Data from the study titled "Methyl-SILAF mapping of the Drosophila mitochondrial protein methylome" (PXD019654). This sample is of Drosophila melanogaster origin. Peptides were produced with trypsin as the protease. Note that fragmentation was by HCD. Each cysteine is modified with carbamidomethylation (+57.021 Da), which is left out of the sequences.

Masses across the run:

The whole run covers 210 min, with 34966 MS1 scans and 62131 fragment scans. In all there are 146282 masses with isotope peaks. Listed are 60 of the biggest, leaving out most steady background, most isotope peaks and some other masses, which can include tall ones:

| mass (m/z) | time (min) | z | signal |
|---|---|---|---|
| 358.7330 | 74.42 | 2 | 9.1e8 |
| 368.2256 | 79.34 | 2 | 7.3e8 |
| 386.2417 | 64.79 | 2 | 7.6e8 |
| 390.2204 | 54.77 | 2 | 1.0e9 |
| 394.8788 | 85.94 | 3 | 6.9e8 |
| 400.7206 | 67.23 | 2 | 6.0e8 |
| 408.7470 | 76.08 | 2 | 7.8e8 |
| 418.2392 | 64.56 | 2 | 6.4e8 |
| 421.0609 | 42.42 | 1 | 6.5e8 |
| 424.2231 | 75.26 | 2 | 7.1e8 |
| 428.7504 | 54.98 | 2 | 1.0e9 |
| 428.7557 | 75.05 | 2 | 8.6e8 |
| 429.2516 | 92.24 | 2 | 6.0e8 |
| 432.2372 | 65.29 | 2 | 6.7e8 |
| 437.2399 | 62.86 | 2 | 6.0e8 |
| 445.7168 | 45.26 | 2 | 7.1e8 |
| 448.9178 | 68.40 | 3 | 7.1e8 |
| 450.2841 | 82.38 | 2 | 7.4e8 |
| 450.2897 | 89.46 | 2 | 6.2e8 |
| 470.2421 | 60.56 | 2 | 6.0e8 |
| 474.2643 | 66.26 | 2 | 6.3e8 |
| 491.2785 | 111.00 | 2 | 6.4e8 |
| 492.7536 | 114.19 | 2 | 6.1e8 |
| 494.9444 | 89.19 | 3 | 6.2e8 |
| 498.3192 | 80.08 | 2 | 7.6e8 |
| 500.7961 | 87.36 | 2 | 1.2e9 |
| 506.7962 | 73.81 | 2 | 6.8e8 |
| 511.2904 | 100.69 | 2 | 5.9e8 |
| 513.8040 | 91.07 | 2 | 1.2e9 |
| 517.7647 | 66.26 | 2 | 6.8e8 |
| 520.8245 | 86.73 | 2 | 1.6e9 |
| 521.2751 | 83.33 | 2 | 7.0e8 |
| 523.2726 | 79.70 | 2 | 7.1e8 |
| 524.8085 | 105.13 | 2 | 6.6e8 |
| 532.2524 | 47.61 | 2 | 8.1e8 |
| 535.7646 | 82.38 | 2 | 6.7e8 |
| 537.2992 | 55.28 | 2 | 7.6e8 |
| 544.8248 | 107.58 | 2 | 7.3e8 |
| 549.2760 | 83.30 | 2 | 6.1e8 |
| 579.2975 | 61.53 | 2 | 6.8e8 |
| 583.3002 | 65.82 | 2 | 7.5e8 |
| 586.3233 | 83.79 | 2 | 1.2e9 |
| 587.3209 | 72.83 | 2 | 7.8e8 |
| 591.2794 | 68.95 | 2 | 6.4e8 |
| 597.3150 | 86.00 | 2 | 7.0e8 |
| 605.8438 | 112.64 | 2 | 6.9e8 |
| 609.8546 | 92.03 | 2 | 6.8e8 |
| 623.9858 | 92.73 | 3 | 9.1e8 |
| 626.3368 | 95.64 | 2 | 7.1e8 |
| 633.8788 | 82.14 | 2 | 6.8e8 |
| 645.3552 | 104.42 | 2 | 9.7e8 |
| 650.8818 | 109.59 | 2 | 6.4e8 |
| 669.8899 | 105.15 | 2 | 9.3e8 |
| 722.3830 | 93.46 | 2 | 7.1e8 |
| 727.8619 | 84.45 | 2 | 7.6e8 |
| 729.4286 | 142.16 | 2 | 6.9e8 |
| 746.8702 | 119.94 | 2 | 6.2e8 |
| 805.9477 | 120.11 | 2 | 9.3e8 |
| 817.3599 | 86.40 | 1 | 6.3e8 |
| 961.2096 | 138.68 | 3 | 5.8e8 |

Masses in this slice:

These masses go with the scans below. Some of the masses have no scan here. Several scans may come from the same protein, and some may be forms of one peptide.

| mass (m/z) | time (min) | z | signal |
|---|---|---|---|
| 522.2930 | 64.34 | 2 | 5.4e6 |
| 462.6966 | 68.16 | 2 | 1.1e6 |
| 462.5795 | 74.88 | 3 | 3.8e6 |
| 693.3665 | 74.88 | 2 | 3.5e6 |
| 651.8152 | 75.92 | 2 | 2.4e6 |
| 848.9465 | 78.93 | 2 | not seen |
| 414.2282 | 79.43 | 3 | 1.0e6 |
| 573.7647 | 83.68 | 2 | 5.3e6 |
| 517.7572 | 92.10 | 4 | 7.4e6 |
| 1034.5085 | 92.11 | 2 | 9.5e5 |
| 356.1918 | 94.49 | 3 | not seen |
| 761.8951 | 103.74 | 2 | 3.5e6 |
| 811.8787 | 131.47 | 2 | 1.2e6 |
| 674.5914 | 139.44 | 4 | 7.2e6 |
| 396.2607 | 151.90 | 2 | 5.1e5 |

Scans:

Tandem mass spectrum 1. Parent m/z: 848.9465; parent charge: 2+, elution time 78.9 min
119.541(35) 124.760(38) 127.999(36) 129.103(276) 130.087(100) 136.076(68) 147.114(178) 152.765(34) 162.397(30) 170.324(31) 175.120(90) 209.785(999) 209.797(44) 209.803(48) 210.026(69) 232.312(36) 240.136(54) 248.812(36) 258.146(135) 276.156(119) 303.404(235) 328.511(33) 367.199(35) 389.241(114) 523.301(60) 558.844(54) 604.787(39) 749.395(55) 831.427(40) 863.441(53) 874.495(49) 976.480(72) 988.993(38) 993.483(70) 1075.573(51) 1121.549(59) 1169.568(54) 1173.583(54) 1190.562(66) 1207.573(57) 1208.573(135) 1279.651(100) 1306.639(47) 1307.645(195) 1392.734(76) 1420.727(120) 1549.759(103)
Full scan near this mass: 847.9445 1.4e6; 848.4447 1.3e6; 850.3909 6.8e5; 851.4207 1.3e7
Likeliest peptide: unidentified

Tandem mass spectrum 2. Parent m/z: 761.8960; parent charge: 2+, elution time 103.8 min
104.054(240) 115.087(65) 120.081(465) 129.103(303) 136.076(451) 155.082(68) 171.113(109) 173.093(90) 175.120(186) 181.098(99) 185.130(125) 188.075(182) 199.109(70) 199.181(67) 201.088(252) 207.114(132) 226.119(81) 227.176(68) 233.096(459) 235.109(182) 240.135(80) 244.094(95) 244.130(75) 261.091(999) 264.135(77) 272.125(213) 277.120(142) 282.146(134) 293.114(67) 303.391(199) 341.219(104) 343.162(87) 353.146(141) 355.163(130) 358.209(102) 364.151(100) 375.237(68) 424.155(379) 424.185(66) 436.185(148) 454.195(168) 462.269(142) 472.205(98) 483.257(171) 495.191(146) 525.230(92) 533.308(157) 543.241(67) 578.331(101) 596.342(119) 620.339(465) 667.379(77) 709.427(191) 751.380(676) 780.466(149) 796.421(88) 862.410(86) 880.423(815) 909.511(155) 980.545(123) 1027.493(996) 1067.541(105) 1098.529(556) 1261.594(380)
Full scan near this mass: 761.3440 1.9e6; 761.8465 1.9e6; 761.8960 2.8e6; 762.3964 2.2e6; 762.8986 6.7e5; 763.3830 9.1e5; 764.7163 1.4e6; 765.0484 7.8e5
Likeliest peptide: none found
Several fragments fit a peptide of similar m/z: MEYAFEMSASTVR/2 at m/z 761.34, with 175.120 y1; 261.091 b2; 375.237 y3; 424.155 b3; 462.269 y4; 495.191 b4; 533.308 y5; 620.339 y6; 751.380 y7; 880.423 y8; 1027.493 y9; 1098.529 y10; 1261.594 y11

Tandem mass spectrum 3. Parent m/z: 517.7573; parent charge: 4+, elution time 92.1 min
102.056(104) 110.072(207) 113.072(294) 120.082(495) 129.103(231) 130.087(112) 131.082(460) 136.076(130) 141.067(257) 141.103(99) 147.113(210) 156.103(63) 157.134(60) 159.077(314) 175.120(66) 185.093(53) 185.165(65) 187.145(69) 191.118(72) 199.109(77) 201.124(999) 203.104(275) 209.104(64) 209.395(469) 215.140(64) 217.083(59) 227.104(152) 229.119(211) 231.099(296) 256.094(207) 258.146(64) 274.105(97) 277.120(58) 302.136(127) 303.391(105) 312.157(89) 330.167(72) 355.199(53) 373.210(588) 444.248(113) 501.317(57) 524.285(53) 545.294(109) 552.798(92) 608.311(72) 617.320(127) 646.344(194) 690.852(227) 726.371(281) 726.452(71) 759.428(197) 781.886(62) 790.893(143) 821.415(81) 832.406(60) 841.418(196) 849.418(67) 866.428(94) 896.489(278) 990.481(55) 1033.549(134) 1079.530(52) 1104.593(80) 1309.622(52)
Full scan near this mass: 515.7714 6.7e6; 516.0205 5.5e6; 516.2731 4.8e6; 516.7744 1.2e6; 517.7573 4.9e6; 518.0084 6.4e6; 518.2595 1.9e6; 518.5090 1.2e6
Likeliest peptide: GTDITEAFEAHHLTTAPEK - 0.99
Source protein: Cytochrome b5-related protein (Cyt-b5-r, P19967)
Fragment matches:
102.056(104)[imm(E)] 110.072(207)[imm(H)] 113.072(294)[unassigned] 120.082(495)[imm(F)] 129.103(231)[y1-H2O] 130.087(112)[y1-NH3] 131.082(460)[a2] 136.076(130)[unassigned] 141.067(257)[b2-H2O] 141.103(99)[unassigned] 147.113(210)[y1] 156.103(63)[unassigned] 157.134(60)[unassigned] 159.077(314)[b2] 175.120(66)[unassigned] 185.093(53)[int. TT-H2O] 185.165(65)[unassigned] 187.145(69)[int. IT-CO] 191.118(72)[unassigned] 199.109(77)[int. PE-CO] 201.124(999)[int. DI-CO] 203.104(275)[int. TT] 209.104(64)[int. AH] 209.395(469)[unassigned] 215.140(64)[int. IT] 217.083(59)[int. TD] 227.104(152)[int. PE] 229.119(211)[int. DI] 231.099(296)[int. TE] 256.094(207)[b3-H2O] 258.146(64)[y2-H2O] 274.105(97)[b3] 277.120(58)[int. FE] 302.136(127)[int. TEA] 303.391(105)[unassigned] 312.157(89)[int. TDI-H2O] 330.167(72)[int. TDI] 355.199(53)[y3-H2O] 373.210(588)[y3] 444.248(113)[y4] 501.317(57)[unassigned] 524.285(53)[unassigned] 545.294(109)[y5] 552.798(92)[y10++] 608.311(72)[y11-H2O++] 617.320(127)[y11++] 646.344(194)[y6] 690.852(227)[y12++] 726.371(281)[y13++] 726.452(71)[unassigned] 759.428(197)[y7] 781.886(62)[y14-H2O++] 790.893(143)[y14++] 821.415(81)[unassigned] 832.406(60)[y15-H2O++] 841.418(196)[y15++] 849.418(67)[unassigned] 866.428(94)[unassigned] 896.489(278)[y8] 990.481(55)[unassigned] 1033.549(134)[y9] 1079.530(52)[unassigned] 1104.593(80)[y10] 1309.622(52)[unassigned]

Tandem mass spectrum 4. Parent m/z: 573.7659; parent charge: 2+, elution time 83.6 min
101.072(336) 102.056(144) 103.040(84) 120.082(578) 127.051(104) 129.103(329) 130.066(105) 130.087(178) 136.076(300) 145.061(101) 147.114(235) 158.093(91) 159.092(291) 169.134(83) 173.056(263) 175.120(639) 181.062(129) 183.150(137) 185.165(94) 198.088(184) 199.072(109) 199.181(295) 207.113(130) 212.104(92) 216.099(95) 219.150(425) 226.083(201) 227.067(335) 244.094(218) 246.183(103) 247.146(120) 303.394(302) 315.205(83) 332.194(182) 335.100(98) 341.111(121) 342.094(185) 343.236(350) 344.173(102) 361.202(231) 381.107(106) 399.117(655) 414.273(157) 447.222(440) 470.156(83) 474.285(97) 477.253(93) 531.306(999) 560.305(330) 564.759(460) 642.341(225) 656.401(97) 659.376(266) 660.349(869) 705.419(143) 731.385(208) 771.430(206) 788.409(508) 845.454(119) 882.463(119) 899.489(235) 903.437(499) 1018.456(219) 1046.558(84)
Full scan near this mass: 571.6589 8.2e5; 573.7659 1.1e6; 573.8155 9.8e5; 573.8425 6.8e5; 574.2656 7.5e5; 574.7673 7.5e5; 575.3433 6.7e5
Likeliest peptide: QDDGAEGLWR - 0.99
Source protein: Cytochrome b5-related protein (Cyt-b5-r, P19967)
Fragment matches:
101.072(336)[a1] 102.056(144)[imm(E)] 103.040(84)[unassigned] 120.082(578)[unassigned] 127.051(104)[unassigned] 129.103(329)[unassigned] 130.066(105)[unassigned] 130.087(178)[unassigned] 136.076(300)[unassigned] 145.061(101)[int. DG-CO] 147.114(235)[unassigned] 158.093(91)[y1-NH3] 159.092(291)[imm(W)] 169.134(83)[unassigned] 173.056(263)[int. DG] 175.120(639)[y1] 181.062(129)[unassigned] 183.150(137)[unassigned] 185.165(94)[unassigned] 198.088(184)[unassigned] 199.072(109)[unassigned] 199.181(295)[unassigned] 207.113(130)[unassigned] 212.104(92)[unassigned] 216.099(95)[a2] 219.150(425)[unassigned] 226.083(201)[b2-H2O] 227.067(335)[b2-NH3] 244.094(218)[b2] 246.183(103)[unassigned] 247.146(120)[unassigned] 303.394(302)[unassigned] 315.205(83)[unassigned] 332.194(182)[unassigned] 335.100(98)[unassigned] 341.111(121)[b3-H2O] 342.094(185)[b3-NH3] 343.236(350)[unassigned] 344.173(102)[y2-NH3] 361.202(231)[y2] 381.107(106)[unassigned] 399.117(655)[b4-NH3] 414.273(157)[unassigned] 447.222(440)[unassigned] 470.156(83)[b5-NH3] 474.285(97)[y3] 477.253(93)[unassigned] 531.306(999)[y4] 560.305(330)[unassigned] 564.759(460)[prec-H2O++] 642.341(225)[y5-H2O] 656.401(97)[unassigned] 659.376(266)[unassigned] 660.349(869)[y5] 705.419(143)[unassigned] 731.385(208)[y6] 771.430(206)[unassigned] 788.409(508)[y7] 845.454(119)[unassigned] 882.463(119)[unassigned] 899.489(235)[unassigned] 903.437(499)[y8] 1018.456(219)[y9] 1046.558(84)[unassigned]
Likely interfering peptide: VFQDEIAPVK/2 at m/z 573.32, with 147.114 y1; 246.183 y2; 247.146 b2; 343.236 y3; 414.273 y4; 656.401 y6; 771.430 y7; 899.489 y8; 1046.558 y9

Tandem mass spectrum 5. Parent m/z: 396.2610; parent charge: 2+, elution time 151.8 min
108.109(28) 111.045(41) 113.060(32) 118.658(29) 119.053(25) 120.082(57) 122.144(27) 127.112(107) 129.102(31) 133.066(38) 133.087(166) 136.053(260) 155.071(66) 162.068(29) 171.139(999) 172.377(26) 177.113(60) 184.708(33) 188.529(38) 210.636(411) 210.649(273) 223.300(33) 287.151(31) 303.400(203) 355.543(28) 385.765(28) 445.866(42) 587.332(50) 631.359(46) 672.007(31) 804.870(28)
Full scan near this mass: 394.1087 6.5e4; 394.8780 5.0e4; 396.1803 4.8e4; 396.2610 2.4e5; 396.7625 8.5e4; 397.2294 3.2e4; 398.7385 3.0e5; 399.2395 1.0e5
Likeliest peptide: none found

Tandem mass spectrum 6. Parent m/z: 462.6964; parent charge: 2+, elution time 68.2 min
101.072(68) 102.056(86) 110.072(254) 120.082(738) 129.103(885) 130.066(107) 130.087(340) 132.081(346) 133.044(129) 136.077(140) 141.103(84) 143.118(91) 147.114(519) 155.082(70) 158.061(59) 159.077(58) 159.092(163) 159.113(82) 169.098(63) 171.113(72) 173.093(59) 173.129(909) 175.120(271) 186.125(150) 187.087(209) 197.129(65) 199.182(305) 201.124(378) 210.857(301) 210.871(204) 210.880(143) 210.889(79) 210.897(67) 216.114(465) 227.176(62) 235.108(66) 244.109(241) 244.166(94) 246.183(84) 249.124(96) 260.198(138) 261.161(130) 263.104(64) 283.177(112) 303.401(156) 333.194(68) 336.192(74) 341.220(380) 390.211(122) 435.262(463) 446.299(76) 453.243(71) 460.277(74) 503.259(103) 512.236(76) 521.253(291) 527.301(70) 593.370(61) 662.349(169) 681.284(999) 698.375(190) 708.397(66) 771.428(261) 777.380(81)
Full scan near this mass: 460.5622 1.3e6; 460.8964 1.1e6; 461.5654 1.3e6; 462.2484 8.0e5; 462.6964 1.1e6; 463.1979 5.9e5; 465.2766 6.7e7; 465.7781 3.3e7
Likeliest peptide: GWCMNTR - 0.90
Source protein: Acylphosphatase-2 (Acyp2, Q9VF36)
Fragment matches:
101.072(68)[unassigned] 102.056(86)[unassigned] 110.072(254)[unassigned] 120.082(738)[unassigned] 129.103(885)[unassigned] 130.066(107)[unassigned] 130.087(340)[unassigned] 132.081(346)[unassigned] 133.044(129)[imm(C(cam))] 136.077(140)[unassigned] 141.103(84)[unassigned] 143.118(91)[unassigned] 147.114(519)[unassigned] 155.082(70)[unassigned] 158.061(59)[unassigned] 159.077(58)[unassigned] 159.092(163)[imm(W)] 159.113(82)[unassigned] 169.098(63)[unassigned] 171.113(72)[unassigned] 173.093(59)[unassigned] 173.129(909)[unassigned] 175.120(271)[y1] 186.125(150)[unassigned] 187.087(209)[unassigned] 197.129(65)[unassigned] 199.182(305)[unassigned] 201.124(378)[unassigned] 210.857(301)[unassigned] 210.871(204)[unassigned] 210.880(143)[unassigned] 210.889(79)[unassigned] 210.897(67)[unassigned] 216.114(465)[a2] 227.176(62)[unassigned] 235.108(66)[unassigned] 244.109(241)[b2] 244.166(94)[unassigned] 246.183(84)[unassigned] 249.124(96)[unassigned] 260.198(138)[unassigned] 261.161(130)[unassigned] 263.104(64)[unassigned] 283.177(112)[unassigned] 303.401(156)[unassigned] 333.194(68)[unassigned] 336.192(74)[unassigned] 341.220(380)[unassigned] 390.211(122)[y3] 435.262(463)[unassigned] 446.299(76)[unassigned] 453.243(71)[unassigned] 460.277(74)[unassigned] 503.259(103)[unassigned] 512.236(76)[unassigned] 521.253(291)[y4] 527.301(70)[unassigned] 593.370(61)[unassigned] 662.349(169)[unassigned] 681.284(999)[y5] 698.375(190)[unassigned] 708.397(66)[unassigned] 771.428(261)[unassigned] 777.380(81)[unassigned]

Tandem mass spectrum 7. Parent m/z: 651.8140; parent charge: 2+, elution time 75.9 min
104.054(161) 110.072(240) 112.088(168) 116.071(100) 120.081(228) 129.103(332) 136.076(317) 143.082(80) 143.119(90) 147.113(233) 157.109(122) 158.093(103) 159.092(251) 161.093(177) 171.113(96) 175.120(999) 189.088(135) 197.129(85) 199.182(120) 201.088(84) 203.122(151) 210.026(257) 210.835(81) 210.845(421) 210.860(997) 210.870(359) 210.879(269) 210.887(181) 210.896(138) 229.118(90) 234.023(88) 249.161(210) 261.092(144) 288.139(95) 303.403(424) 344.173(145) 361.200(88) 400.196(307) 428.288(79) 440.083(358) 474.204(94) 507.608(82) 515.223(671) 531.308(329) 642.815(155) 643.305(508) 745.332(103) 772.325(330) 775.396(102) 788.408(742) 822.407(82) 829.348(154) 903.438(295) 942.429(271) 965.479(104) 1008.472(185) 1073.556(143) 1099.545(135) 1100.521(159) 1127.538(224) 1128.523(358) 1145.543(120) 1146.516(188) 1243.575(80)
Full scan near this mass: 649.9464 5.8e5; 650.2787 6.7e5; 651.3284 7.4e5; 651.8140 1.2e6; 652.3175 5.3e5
Against scan 4, this peptide measures about 156.10 Da heavier. The peaks in common include scan 4's y1, y2, y4, y7 and y8. Moved by the same mass: that scan's b2 to 400.196 (b3 here).
Likeliest peptide: RQDDGAEGLWR - 0.99
Source protein: Cytochrome b5-related protein (Cyt-b5-r, P19967)
Fragment matches:
104.054(161)[unassigned] 110.072(240)[unassigned] 112.088(168)[imm(R-NH3)] 116.071(100)[unassigned] 120.081(228)[unassigned] 129.103(332)[unassigned] 136.076(317)[unassigned] 143.082(80)[unassigned] 143.119(90)[int. GL-CO] 147.113(233)[unassigned] 157.109(122)[y1-H2O] 158.093(103)[y1-NH3] 159.092(251)[imm(W)] 161.093(177)[unassigned] 171.113(96)[int. GL] 175.120(999)[y1] 189.088(135)[unassigned] 197.129(85)[unassigned] 199.182(120)[unassigned] 201.088(84)[int. AE] 203.122(151)[unassigned] 210.026(257)[unassigned] 210.835(81)[unassigned] 210.845(421)[unassigned] 210.860(997)[unassigned] 210.870(359)[unassigned] 210.879(269)[unassigned] 210.887(181)[unassigned] 210.896(138)[unassigned] 229.118(90)[unassigned] 234.023(88)[unassigned] 249.161(210)[unassigned] 261.092(144)[unassigned] 288.139(95)[unassigned] 303.403(424)[unassigned] 344.173(145)[y2-NH3] 361.200(88)[y2] 400.196(307)[b3] 428.288(79)[unassigned] 440.083(358)[unassigned] 474.204(94)[unassigned] 507.608(82)[unassigned] 515.223(671)[b4] 531.308(329)[y4] 642.815(155)[prec-H2O++] 643.305(508)[prec-NH3++] 745.332(103)[unassigned] 772.325(330)[b7] 775.396(102)[unassigned] 788.408(742)[y7] 822.407(82)[unassigned] 829.348(154)[b8] 903.438(295)[y8] 942.429(271)[b9] 965.479(104)[unassigned] 1008.472(185)[unassigned] 1073.556(143)[unassigned] 1099.545(135)[unassigned] 1100.521(159)[a10] 1127.538(224)[unassigned] 1128.523(358)[b10] 1145.543(120)[unassigned] 1146.516(188)[y10] 1243.575(80)[unassigned]

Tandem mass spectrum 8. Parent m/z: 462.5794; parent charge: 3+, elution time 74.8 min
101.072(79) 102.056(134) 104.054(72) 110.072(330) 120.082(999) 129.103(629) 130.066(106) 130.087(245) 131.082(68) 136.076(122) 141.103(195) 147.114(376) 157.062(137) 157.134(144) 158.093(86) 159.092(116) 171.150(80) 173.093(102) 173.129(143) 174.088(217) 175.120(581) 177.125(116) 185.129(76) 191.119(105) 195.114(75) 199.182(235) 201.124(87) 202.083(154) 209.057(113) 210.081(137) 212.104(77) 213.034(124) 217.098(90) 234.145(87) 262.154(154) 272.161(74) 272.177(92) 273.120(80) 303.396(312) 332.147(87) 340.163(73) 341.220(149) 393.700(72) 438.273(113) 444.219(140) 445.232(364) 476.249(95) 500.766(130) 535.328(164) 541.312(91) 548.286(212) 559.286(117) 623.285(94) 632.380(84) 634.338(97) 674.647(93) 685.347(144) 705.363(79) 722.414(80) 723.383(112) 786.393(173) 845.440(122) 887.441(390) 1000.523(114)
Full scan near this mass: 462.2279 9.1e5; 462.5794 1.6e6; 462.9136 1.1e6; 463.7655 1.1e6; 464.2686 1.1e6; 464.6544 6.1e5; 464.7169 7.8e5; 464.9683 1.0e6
Likeliest peptide: NSALITTHSWQK - 0.99
Source protein: Cytochrome b5-related protein (Cyt-b5-r, P19967)
Fragment matches:
101.072(79)[imm(Q)] 102.056(134)[unassigned] 104.054(72)[unassigned] 110.072(330)[imm(H)] 120.082(999)[unassigned] 129.103(629)[y1-H2O] 130.066(106)[unassigned] 130.087(245)[y1-NH3] 131.082(68)[unassigned] 136.076(122)[unassigned] 141.103(195)[unassigned] 147.114(376)[y1] 157.062(137)[unassigned] 157.134(144)[unassigned] 158.093(86)[unassigned] 159.092(116)[imm(W)] 171.150(80)[unassigned] 173.093(102)[unassigned] 173.129(143)[unassigned] 174.088(217)[a2] 175.120(581)[unassigned] 177.125(116)[unassigned] 185.129(76)[unassigned] 191.119(105)[unassigned] 195.114(75)[unassigned] 199.182(235)[unassigned] 201.124(87)[unassigned] 202.083(154)[b2] 209.057(113)[unassigned] 210.081(137)[unassigned] 212.104(77)[unassigned] 213.034(124)[unassigned] 217.098(90)[unassigned] 234.145(87)[unassigned] 262.154(154)[unassigned] 272.161(74)[int. SAL] 272.177(92)[unassigned] 273.120(80)[b3] 303.396(312)[unassigned] 332.147(87)[unassigned] 340.163(73)[int. TTH] 341.220(149)[unassigned] 393.700(72)[y6++] 438.273(113)[unassigned] 444.219(140)[y7++] 445.232(364)[unassigned] 476.249(95)[unassigned] 500.766(130)[y8++] 535.328(164)[unassigned] 541.312(91)[unassigned] 548.286(212)[y4] 559.286(117)[unassigned] 623.285(94)[unassigned] 632.380(84)[unassigned] 634.338(97)[unassigned] 674.647(93)[unassigned] 685.347(144)[y5] 705.363(79)[unassigned] 722.414(80)[unassigned] 723.383(112)[unassigned] 786.393(173)[y6] 845.440(122)[unassigned] 887.441(390)[y7] 1000.523(114)[y8]
Likely interfering peptide: VVYTPPPPPPPPK/3 at m/z 462.60, with 341.220 y3; 438.273 y4; 535.328 y5; 632.380 y6

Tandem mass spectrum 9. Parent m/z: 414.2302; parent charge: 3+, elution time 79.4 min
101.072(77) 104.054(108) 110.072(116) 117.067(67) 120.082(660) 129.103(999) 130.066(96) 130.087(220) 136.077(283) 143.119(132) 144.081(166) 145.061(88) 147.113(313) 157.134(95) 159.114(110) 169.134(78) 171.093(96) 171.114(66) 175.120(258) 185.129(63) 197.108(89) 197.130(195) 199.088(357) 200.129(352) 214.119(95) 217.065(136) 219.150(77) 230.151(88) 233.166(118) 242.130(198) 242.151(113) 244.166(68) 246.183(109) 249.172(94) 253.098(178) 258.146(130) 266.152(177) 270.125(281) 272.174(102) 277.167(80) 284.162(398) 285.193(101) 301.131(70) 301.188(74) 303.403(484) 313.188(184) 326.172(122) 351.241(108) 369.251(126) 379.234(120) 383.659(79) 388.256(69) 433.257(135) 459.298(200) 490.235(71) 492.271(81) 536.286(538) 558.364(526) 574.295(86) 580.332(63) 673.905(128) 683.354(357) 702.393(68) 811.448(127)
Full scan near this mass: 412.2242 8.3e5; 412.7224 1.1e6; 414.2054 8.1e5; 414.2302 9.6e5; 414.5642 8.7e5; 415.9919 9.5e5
Likeliest peptide: SGIATKFPTYR - 0.99
Source protein: Cytochrome b5-related protein (Cyt-b5-r, P19967)
Fragment matches:
101.072(77)[unassigned] 104.054(108)[unassigned] 110.072(116)[unassigned] 117.067(67)[a2] 120.082(660)[imm(F)] 129.103(999)[unassigned] 130.066(96)[unassigned] 130.087(220)[unassigned] 136.077(283)[imm(Y)] 143.119(132)[unassigned] 144.081(166)[unassigned] 145.061(88)[b2] 147.113(313)[unassigned] 157.134(95)[unassigned] 159.114(110)[unassigned] 169.134(78)[unassigned] 171.093(96)[unassigned] 171.114(66)[unassigned] 175.120(258)[y1] 185.129(63)[unassigned] 197.108(89)[unassigned] 197.130(195)[unassigned] 199.088(357)[unassigned] 200.129(352)[unassigned] 214.119(95)[unassigned] 217.065(136)[unassigned] 219.150(77)[unassigned] 230.151(88)[a3] 233.166(118)[unassigned] 242.130(198)[unassigned] 242.151(113)[int. GIA] 244.166(68)[unassigned] 246.183(109)[unassigned] 249.172(94)[unassigned] 253.098(178)[unassigned] 258.146(130)[b3] 266.152(177)[unassigned] 270.125(281)[unassigned] 272.174(102)[unassigned] 277.167(80)[unassigned] 284.162(398)[unassigned] 285.193(101)[unassigned] 301.131(70)[unassigned] 301.188(74)[int. ATK] 303.403(484)[unassigned] 313.188(184)[unassigned] 326.172(122)[unassigned] 351.241(108)[unassigned] 369.251(126)[unassigned] 379.234(120)[unassigned] 383.659(79)[unassigned] 388.256(69)[unassigned] 433.257(135)[unassigned] 459.298(200)[unassigned] 490.235(71)[unassigned] 492.271(81)[y8++] 536.286(538)[y4] 558.364(526)[unassigned] 574.295(86)[unassigned] 580.332(63)[unassigned] 673.905(128)[unassigned] 683.354(357)[y5] 702.393(68)[unassigned] 811.448(127)[y6]

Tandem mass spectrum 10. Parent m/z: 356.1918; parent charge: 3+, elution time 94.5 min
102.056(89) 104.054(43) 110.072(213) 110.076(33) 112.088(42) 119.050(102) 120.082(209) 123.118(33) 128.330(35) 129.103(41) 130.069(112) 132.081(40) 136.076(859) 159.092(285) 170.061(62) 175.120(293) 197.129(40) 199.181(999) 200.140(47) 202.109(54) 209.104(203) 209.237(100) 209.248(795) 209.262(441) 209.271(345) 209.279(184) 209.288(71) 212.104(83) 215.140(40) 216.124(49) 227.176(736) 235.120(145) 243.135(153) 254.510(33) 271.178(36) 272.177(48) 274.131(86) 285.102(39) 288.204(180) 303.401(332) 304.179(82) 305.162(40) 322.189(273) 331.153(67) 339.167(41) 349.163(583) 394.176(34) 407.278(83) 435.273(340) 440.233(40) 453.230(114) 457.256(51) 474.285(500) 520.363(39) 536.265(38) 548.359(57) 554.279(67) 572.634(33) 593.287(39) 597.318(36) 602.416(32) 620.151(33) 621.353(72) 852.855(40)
Likeliest peptide: HPGGPFWIR - 0.99
Source protein: Cytochrome b5-related protein (Cyt-b5-r, P19967)
Fragment matches:
102.056(89)[unassigned] 104.054(43)[unassigned] 110.072(213)[imm(H)] 110.076(33)[unassigned] 112.088(42)[imm(R-NH3)] 119.050(102)[unassigned] 120.082(209)[imm(F)] 123.118(33)[unassigned] 128.330(35)[unassigned] 129.103(41)[unassigned] 130.069(112)[unassigned] 132.081(40)[unassigned] 136.076(859)[unassigned] 159.092(285)[imm(W)] 170.061(62)[unassigned] 175.120(293)[y1] 197.129(40)[unassigned] 199.181(999)[unassigned] 200.140(47)[unassigned] 202.109(54)[unassigned] 209.104(203)[unassigned] 209.237(100)[unassigned] 209.248(795)[unassigned] 209.262(441)[unassigned] 209.271(345)[unassigned] 209.279(184)[unassigned] 209.288(71)[unassigned] 212.104(83)[int. PGG] 215.140(40)[unassigned] 216.124(49)[unassigned] 227.176(736)[unassigned] 235.120(145)[b2] 243.135(153)[unassigned] 254.510(33)[unassigned] 271.178(36)[y2-NH3] 272.177(48)[unassigned] 274.131(86)[b3-H2O] 285.102(39)[unassigned] 288.204(180)[y2] 303.401(332)[unassigned] 304.179(82)[unassigned] 305.162(40)[unassigned] 322.189(273)[unassigned] 331.153(67)[b4-H2O] 339.167(41)[unassigned] 349.163(583)[b4] 394.176(34)[unassigned] 407.278(83)[unassigned] 435.273(340)[unassigned] 440.233(40)[unassigned] 453.230(114)[unassigned] 457.256(51)[y3-NH3] 474.285(500)[y3] 520.363(39)[unassigned] 536.265(38)[unassigned] 548.359(57)[unassigned] 554.279(67)[unassigned] 572.634(33)[unassigned] 593.287(39)[b6] 597.318(36)[unassigned] 602.416(32)[unassigned] 620.151(33)[unassigned] 621.353(72)[y4] 852.855(40)[unassigned]

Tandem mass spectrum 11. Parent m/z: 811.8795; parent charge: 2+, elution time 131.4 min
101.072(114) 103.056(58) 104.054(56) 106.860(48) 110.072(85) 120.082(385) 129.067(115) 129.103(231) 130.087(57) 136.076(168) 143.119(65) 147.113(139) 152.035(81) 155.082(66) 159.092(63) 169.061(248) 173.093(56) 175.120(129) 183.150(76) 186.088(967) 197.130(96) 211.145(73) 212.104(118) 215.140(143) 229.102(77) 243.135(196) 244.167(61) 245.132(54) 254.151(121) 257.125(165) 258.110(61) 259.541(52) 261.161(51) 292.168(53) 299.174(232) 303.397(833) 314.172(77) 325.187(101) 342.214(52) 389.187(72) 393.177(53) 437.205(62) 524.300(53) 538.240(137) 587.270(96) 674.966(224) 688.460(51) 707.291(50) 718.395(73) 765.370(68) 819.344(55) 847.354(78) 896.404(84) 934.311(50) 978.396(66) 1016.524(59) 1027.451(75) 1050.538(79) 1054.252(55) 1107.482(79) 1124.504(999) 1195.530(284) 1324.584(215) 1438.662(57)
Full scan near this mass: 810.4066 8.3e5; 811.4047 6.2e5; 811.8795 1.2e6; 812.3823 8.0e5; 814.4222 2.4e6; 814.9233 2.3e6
Likeliest peptide: GQLEAPMMNLMEMK - 0.99
Source protein: Acylphosphatase-2 (Acyp2, Q9VF36)
Fragment matches:
101.072(114)[imm(Q)] 103.056(58)[unassigned] 104.054(56)[imm(M)] 106.860(48)[unassigned] 110.072(85)[unassigned] 120.082(385)[unassigned] 129.067(115)[unassigned] 129.103(231)[y1-H2O] 130.087(57)[y1-NH3] 136.076(168)[unassigned] 143.119(65)[unassigned] 147.113(139)[y1] 152.035(81)[unassigned] 155.082(66)[unassigned] 159.092(63)[unassigned] 169.061(248)[b2-NH3] 173.093(56)[unassigned] 175.120(129)[unassigned] 183.150(76)[unassigned] 186.088(967)[b2] 197.130(96)[unassigned] 211.145(73)[unassigned] 212.104(118)[unassigned] 215.140(143)[int. LE-CO] 229.102(77)[int. PM] 243.135(196)[int. LE] 244.167(61)[unassigned] 245.132(54)[int. LM] 254.151(121)[unassigned] 257.125(165)[unassigned] 258.110(61)[unassigned] 259.541(52)[unassigned] 261.161(51)[unassigned] 292.168(53)[unassigned] 299.174(232)[b3] 303.397(833)[unassigned] 314.172(77)[int. LEA] 325.187(101)[unassigned] 342.214(52)[unassigned] 389.187(72)[y3-H2O] 393.177(53)[unassigned] 437.205(62)[unassigned] 524.300(53)[unassigned] 538.240(137)[y4] 587.270(96)[int. PMMNL] 674.966(224)[unassigned] 688.460(51)[unassigned] 707.291(50)[unassigned] 718.395(73)[unassigned] 765.370(68)[y6] 819.344(55)[unassigned] 847.354(78)[unassigned] 896.404(84)[y7] 934.311(50)[unassigned] 978.396(66)[unassigned] 1016.524(59)[unassigned] 1027.451(75)[y8] 1050.538(79)[unassigned] 1054.252(55)[unassigned] 1107.482(79)[y9-NH3] 1124.504(999)[y9] 1195.530(284)[y10] 1324.584(215)[y11] 1438.662(57)[unassigned]

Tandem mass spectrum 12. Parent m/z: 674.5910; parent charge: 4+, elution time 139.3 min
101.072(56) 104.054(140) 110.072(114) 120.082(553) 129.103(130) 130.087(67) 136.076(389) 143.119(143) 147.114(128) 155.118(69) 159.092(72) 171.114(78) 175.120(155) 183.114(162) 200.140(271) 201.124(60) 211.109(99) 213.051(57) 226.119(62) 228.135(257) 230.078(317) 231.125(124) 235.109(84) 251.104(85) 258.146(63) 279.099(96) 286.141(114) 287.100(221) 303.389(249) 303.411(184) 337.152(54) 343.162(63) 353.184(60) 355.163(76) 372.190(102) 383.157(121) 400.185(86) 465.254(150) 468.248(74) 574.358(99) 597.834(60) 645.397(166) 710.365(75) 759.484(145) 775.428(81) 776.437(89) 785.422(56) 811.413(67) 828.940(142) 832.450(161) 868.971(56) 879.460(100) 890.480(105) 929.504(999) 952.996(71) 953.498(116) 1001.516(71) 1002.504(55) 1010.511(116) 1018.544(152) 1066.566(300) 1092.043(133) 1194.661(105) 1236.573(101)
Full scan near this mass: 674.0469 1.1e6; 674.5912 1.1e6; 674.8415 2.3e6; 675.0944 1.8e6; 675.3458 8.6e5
Likeliest peptide: INDGIYDFTSFIDKHPGGPFWIR - 0.99
Source protein: Cytochrome b5-related protein (Cyt-b5-r, P19967)
Fragment matches:
101.072(56)[unassigned] 104.054(140)[unassigned] 110.072(114)[imm(H)] 120.082(553)[imm(F)] 129.103(130)[unassigned] 130.087(67)[unassigned] 136.076(389)[imm(Y)] 143.119(143)[int. GI-CO] 147.114(128)[unassigned] 155.118(69)[unassigned] 159.092(72)[imm(W)] 171.114(78)[int. GI] 175.120(155)[y1] 183.114(162)[unassigned] 200.140(271)[a2] 201.124(60)[unassigned] 211.109(99)[b2-NH3] 213.051(57)[unassigned] 226.119(62)[unassigned] 228.135(257)[b2] 230.078(317)[int. ND] 231.125(124)[unassigned] 235.109(84)[int. SF] 251.104(85)[int. YD-CO] 258.146(63)[unassigned] 279.099(96)[int. YD] 286.141(114)[int. DGI] 287.100(221)[int. NDG] 303.389(249)[unassigned] 303.411(184)[unassigned] 337.152(54)[unassigned] 343.162(63)[b3] 353.184(60)[unassigned] 355.163(76)[unassigned] 372.190(102)[a4] 383.157(121)[b4-NH3] 400.185(86)[b4] 465.254(150)[y8++] 468.248(74)[unassigned] 574.358(99)[unassigned] 597.834(60)[y10++] 645.397(166)[unassigned] 710.365(75)[unassigned] 759.484(145)[unassigned] 775.428(81)[y6] 776.437(89)[unassigned] 785.422(56)[y13++] 811.413(67)[unassigned] 828.940(142)[y14++] 832.450(161)[y7] 868.971(56)[unassigned] 879.460(100)[y15++] 890.480(105)[unassigned] 929.504(999)[y8] 952.996(71)[y16++] 953.498(116)[y16++ iso1] 1001.516(71)[unassigned] 1002.504(55)[unassigned] 1010.511(116)[y17++] 1018.544(152)[unassigned] 1066.566(300)[y9] 1092.043(133)[y18++] 1194.661(105)[y10] 1236.573(101)[unassigned]

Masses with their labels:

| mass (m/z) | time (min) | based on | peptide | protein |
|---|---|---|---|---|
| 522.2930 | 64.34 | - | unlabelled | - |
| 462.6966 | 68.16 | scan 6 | GWCMNTR | Acyp2 |
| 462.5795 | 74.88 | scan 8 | NSALITTHSWQK | Cyt-b5-r |
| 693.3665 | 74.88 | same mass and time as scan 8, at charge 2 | NSALITTHSWQK | Cyt-b5-r |
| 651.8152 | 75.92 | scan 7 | RQDDGAEGLWR | Cyt-b5-r |
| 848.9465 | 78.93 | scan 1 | unlabelled | - |
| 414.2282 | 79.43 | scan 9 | SGIATKFPTYR | Cyt-b5-r |
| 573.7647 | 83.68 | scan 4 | QDDGAEGLWR | Cyt-b5-r |
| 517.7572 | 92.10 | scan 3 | GTDITEAFEAHHLTTAPEK | Cyt-b5-r |
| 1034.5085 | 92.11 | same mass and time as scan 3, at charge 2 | GTDITEAFEAHHLTTAPEK | Cyt-b5-r |
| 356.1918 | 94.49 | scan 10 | HPGGPFWIR | Cyt-b5-r |
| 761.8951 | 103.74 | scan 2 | unlabelled | - |
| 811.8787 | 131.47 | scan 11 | GQLEAPMMNLMEMK | Acyp2 |
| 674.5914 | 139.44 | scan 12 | INDGIYDFTSFIDKHPGGPFWIR | Cyt-b5-r |
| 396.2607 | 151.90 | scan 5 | unlabelled | - |

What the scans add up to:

- Scans 3, 4, 7, 8, 9, 10 and 12: 7 peptides of Cytochrome b5-related protein (Cyt-b5-r, P19967). These scans cover residues 9-31, 34-67 and 71-89 of its 436 residues.
- Scans 6 and 11: 2 peptides of Acylphosphatase-2 (Acyp2, Q9VF36). These scans cover residues 41-47 and 53-66 of its 102 residues.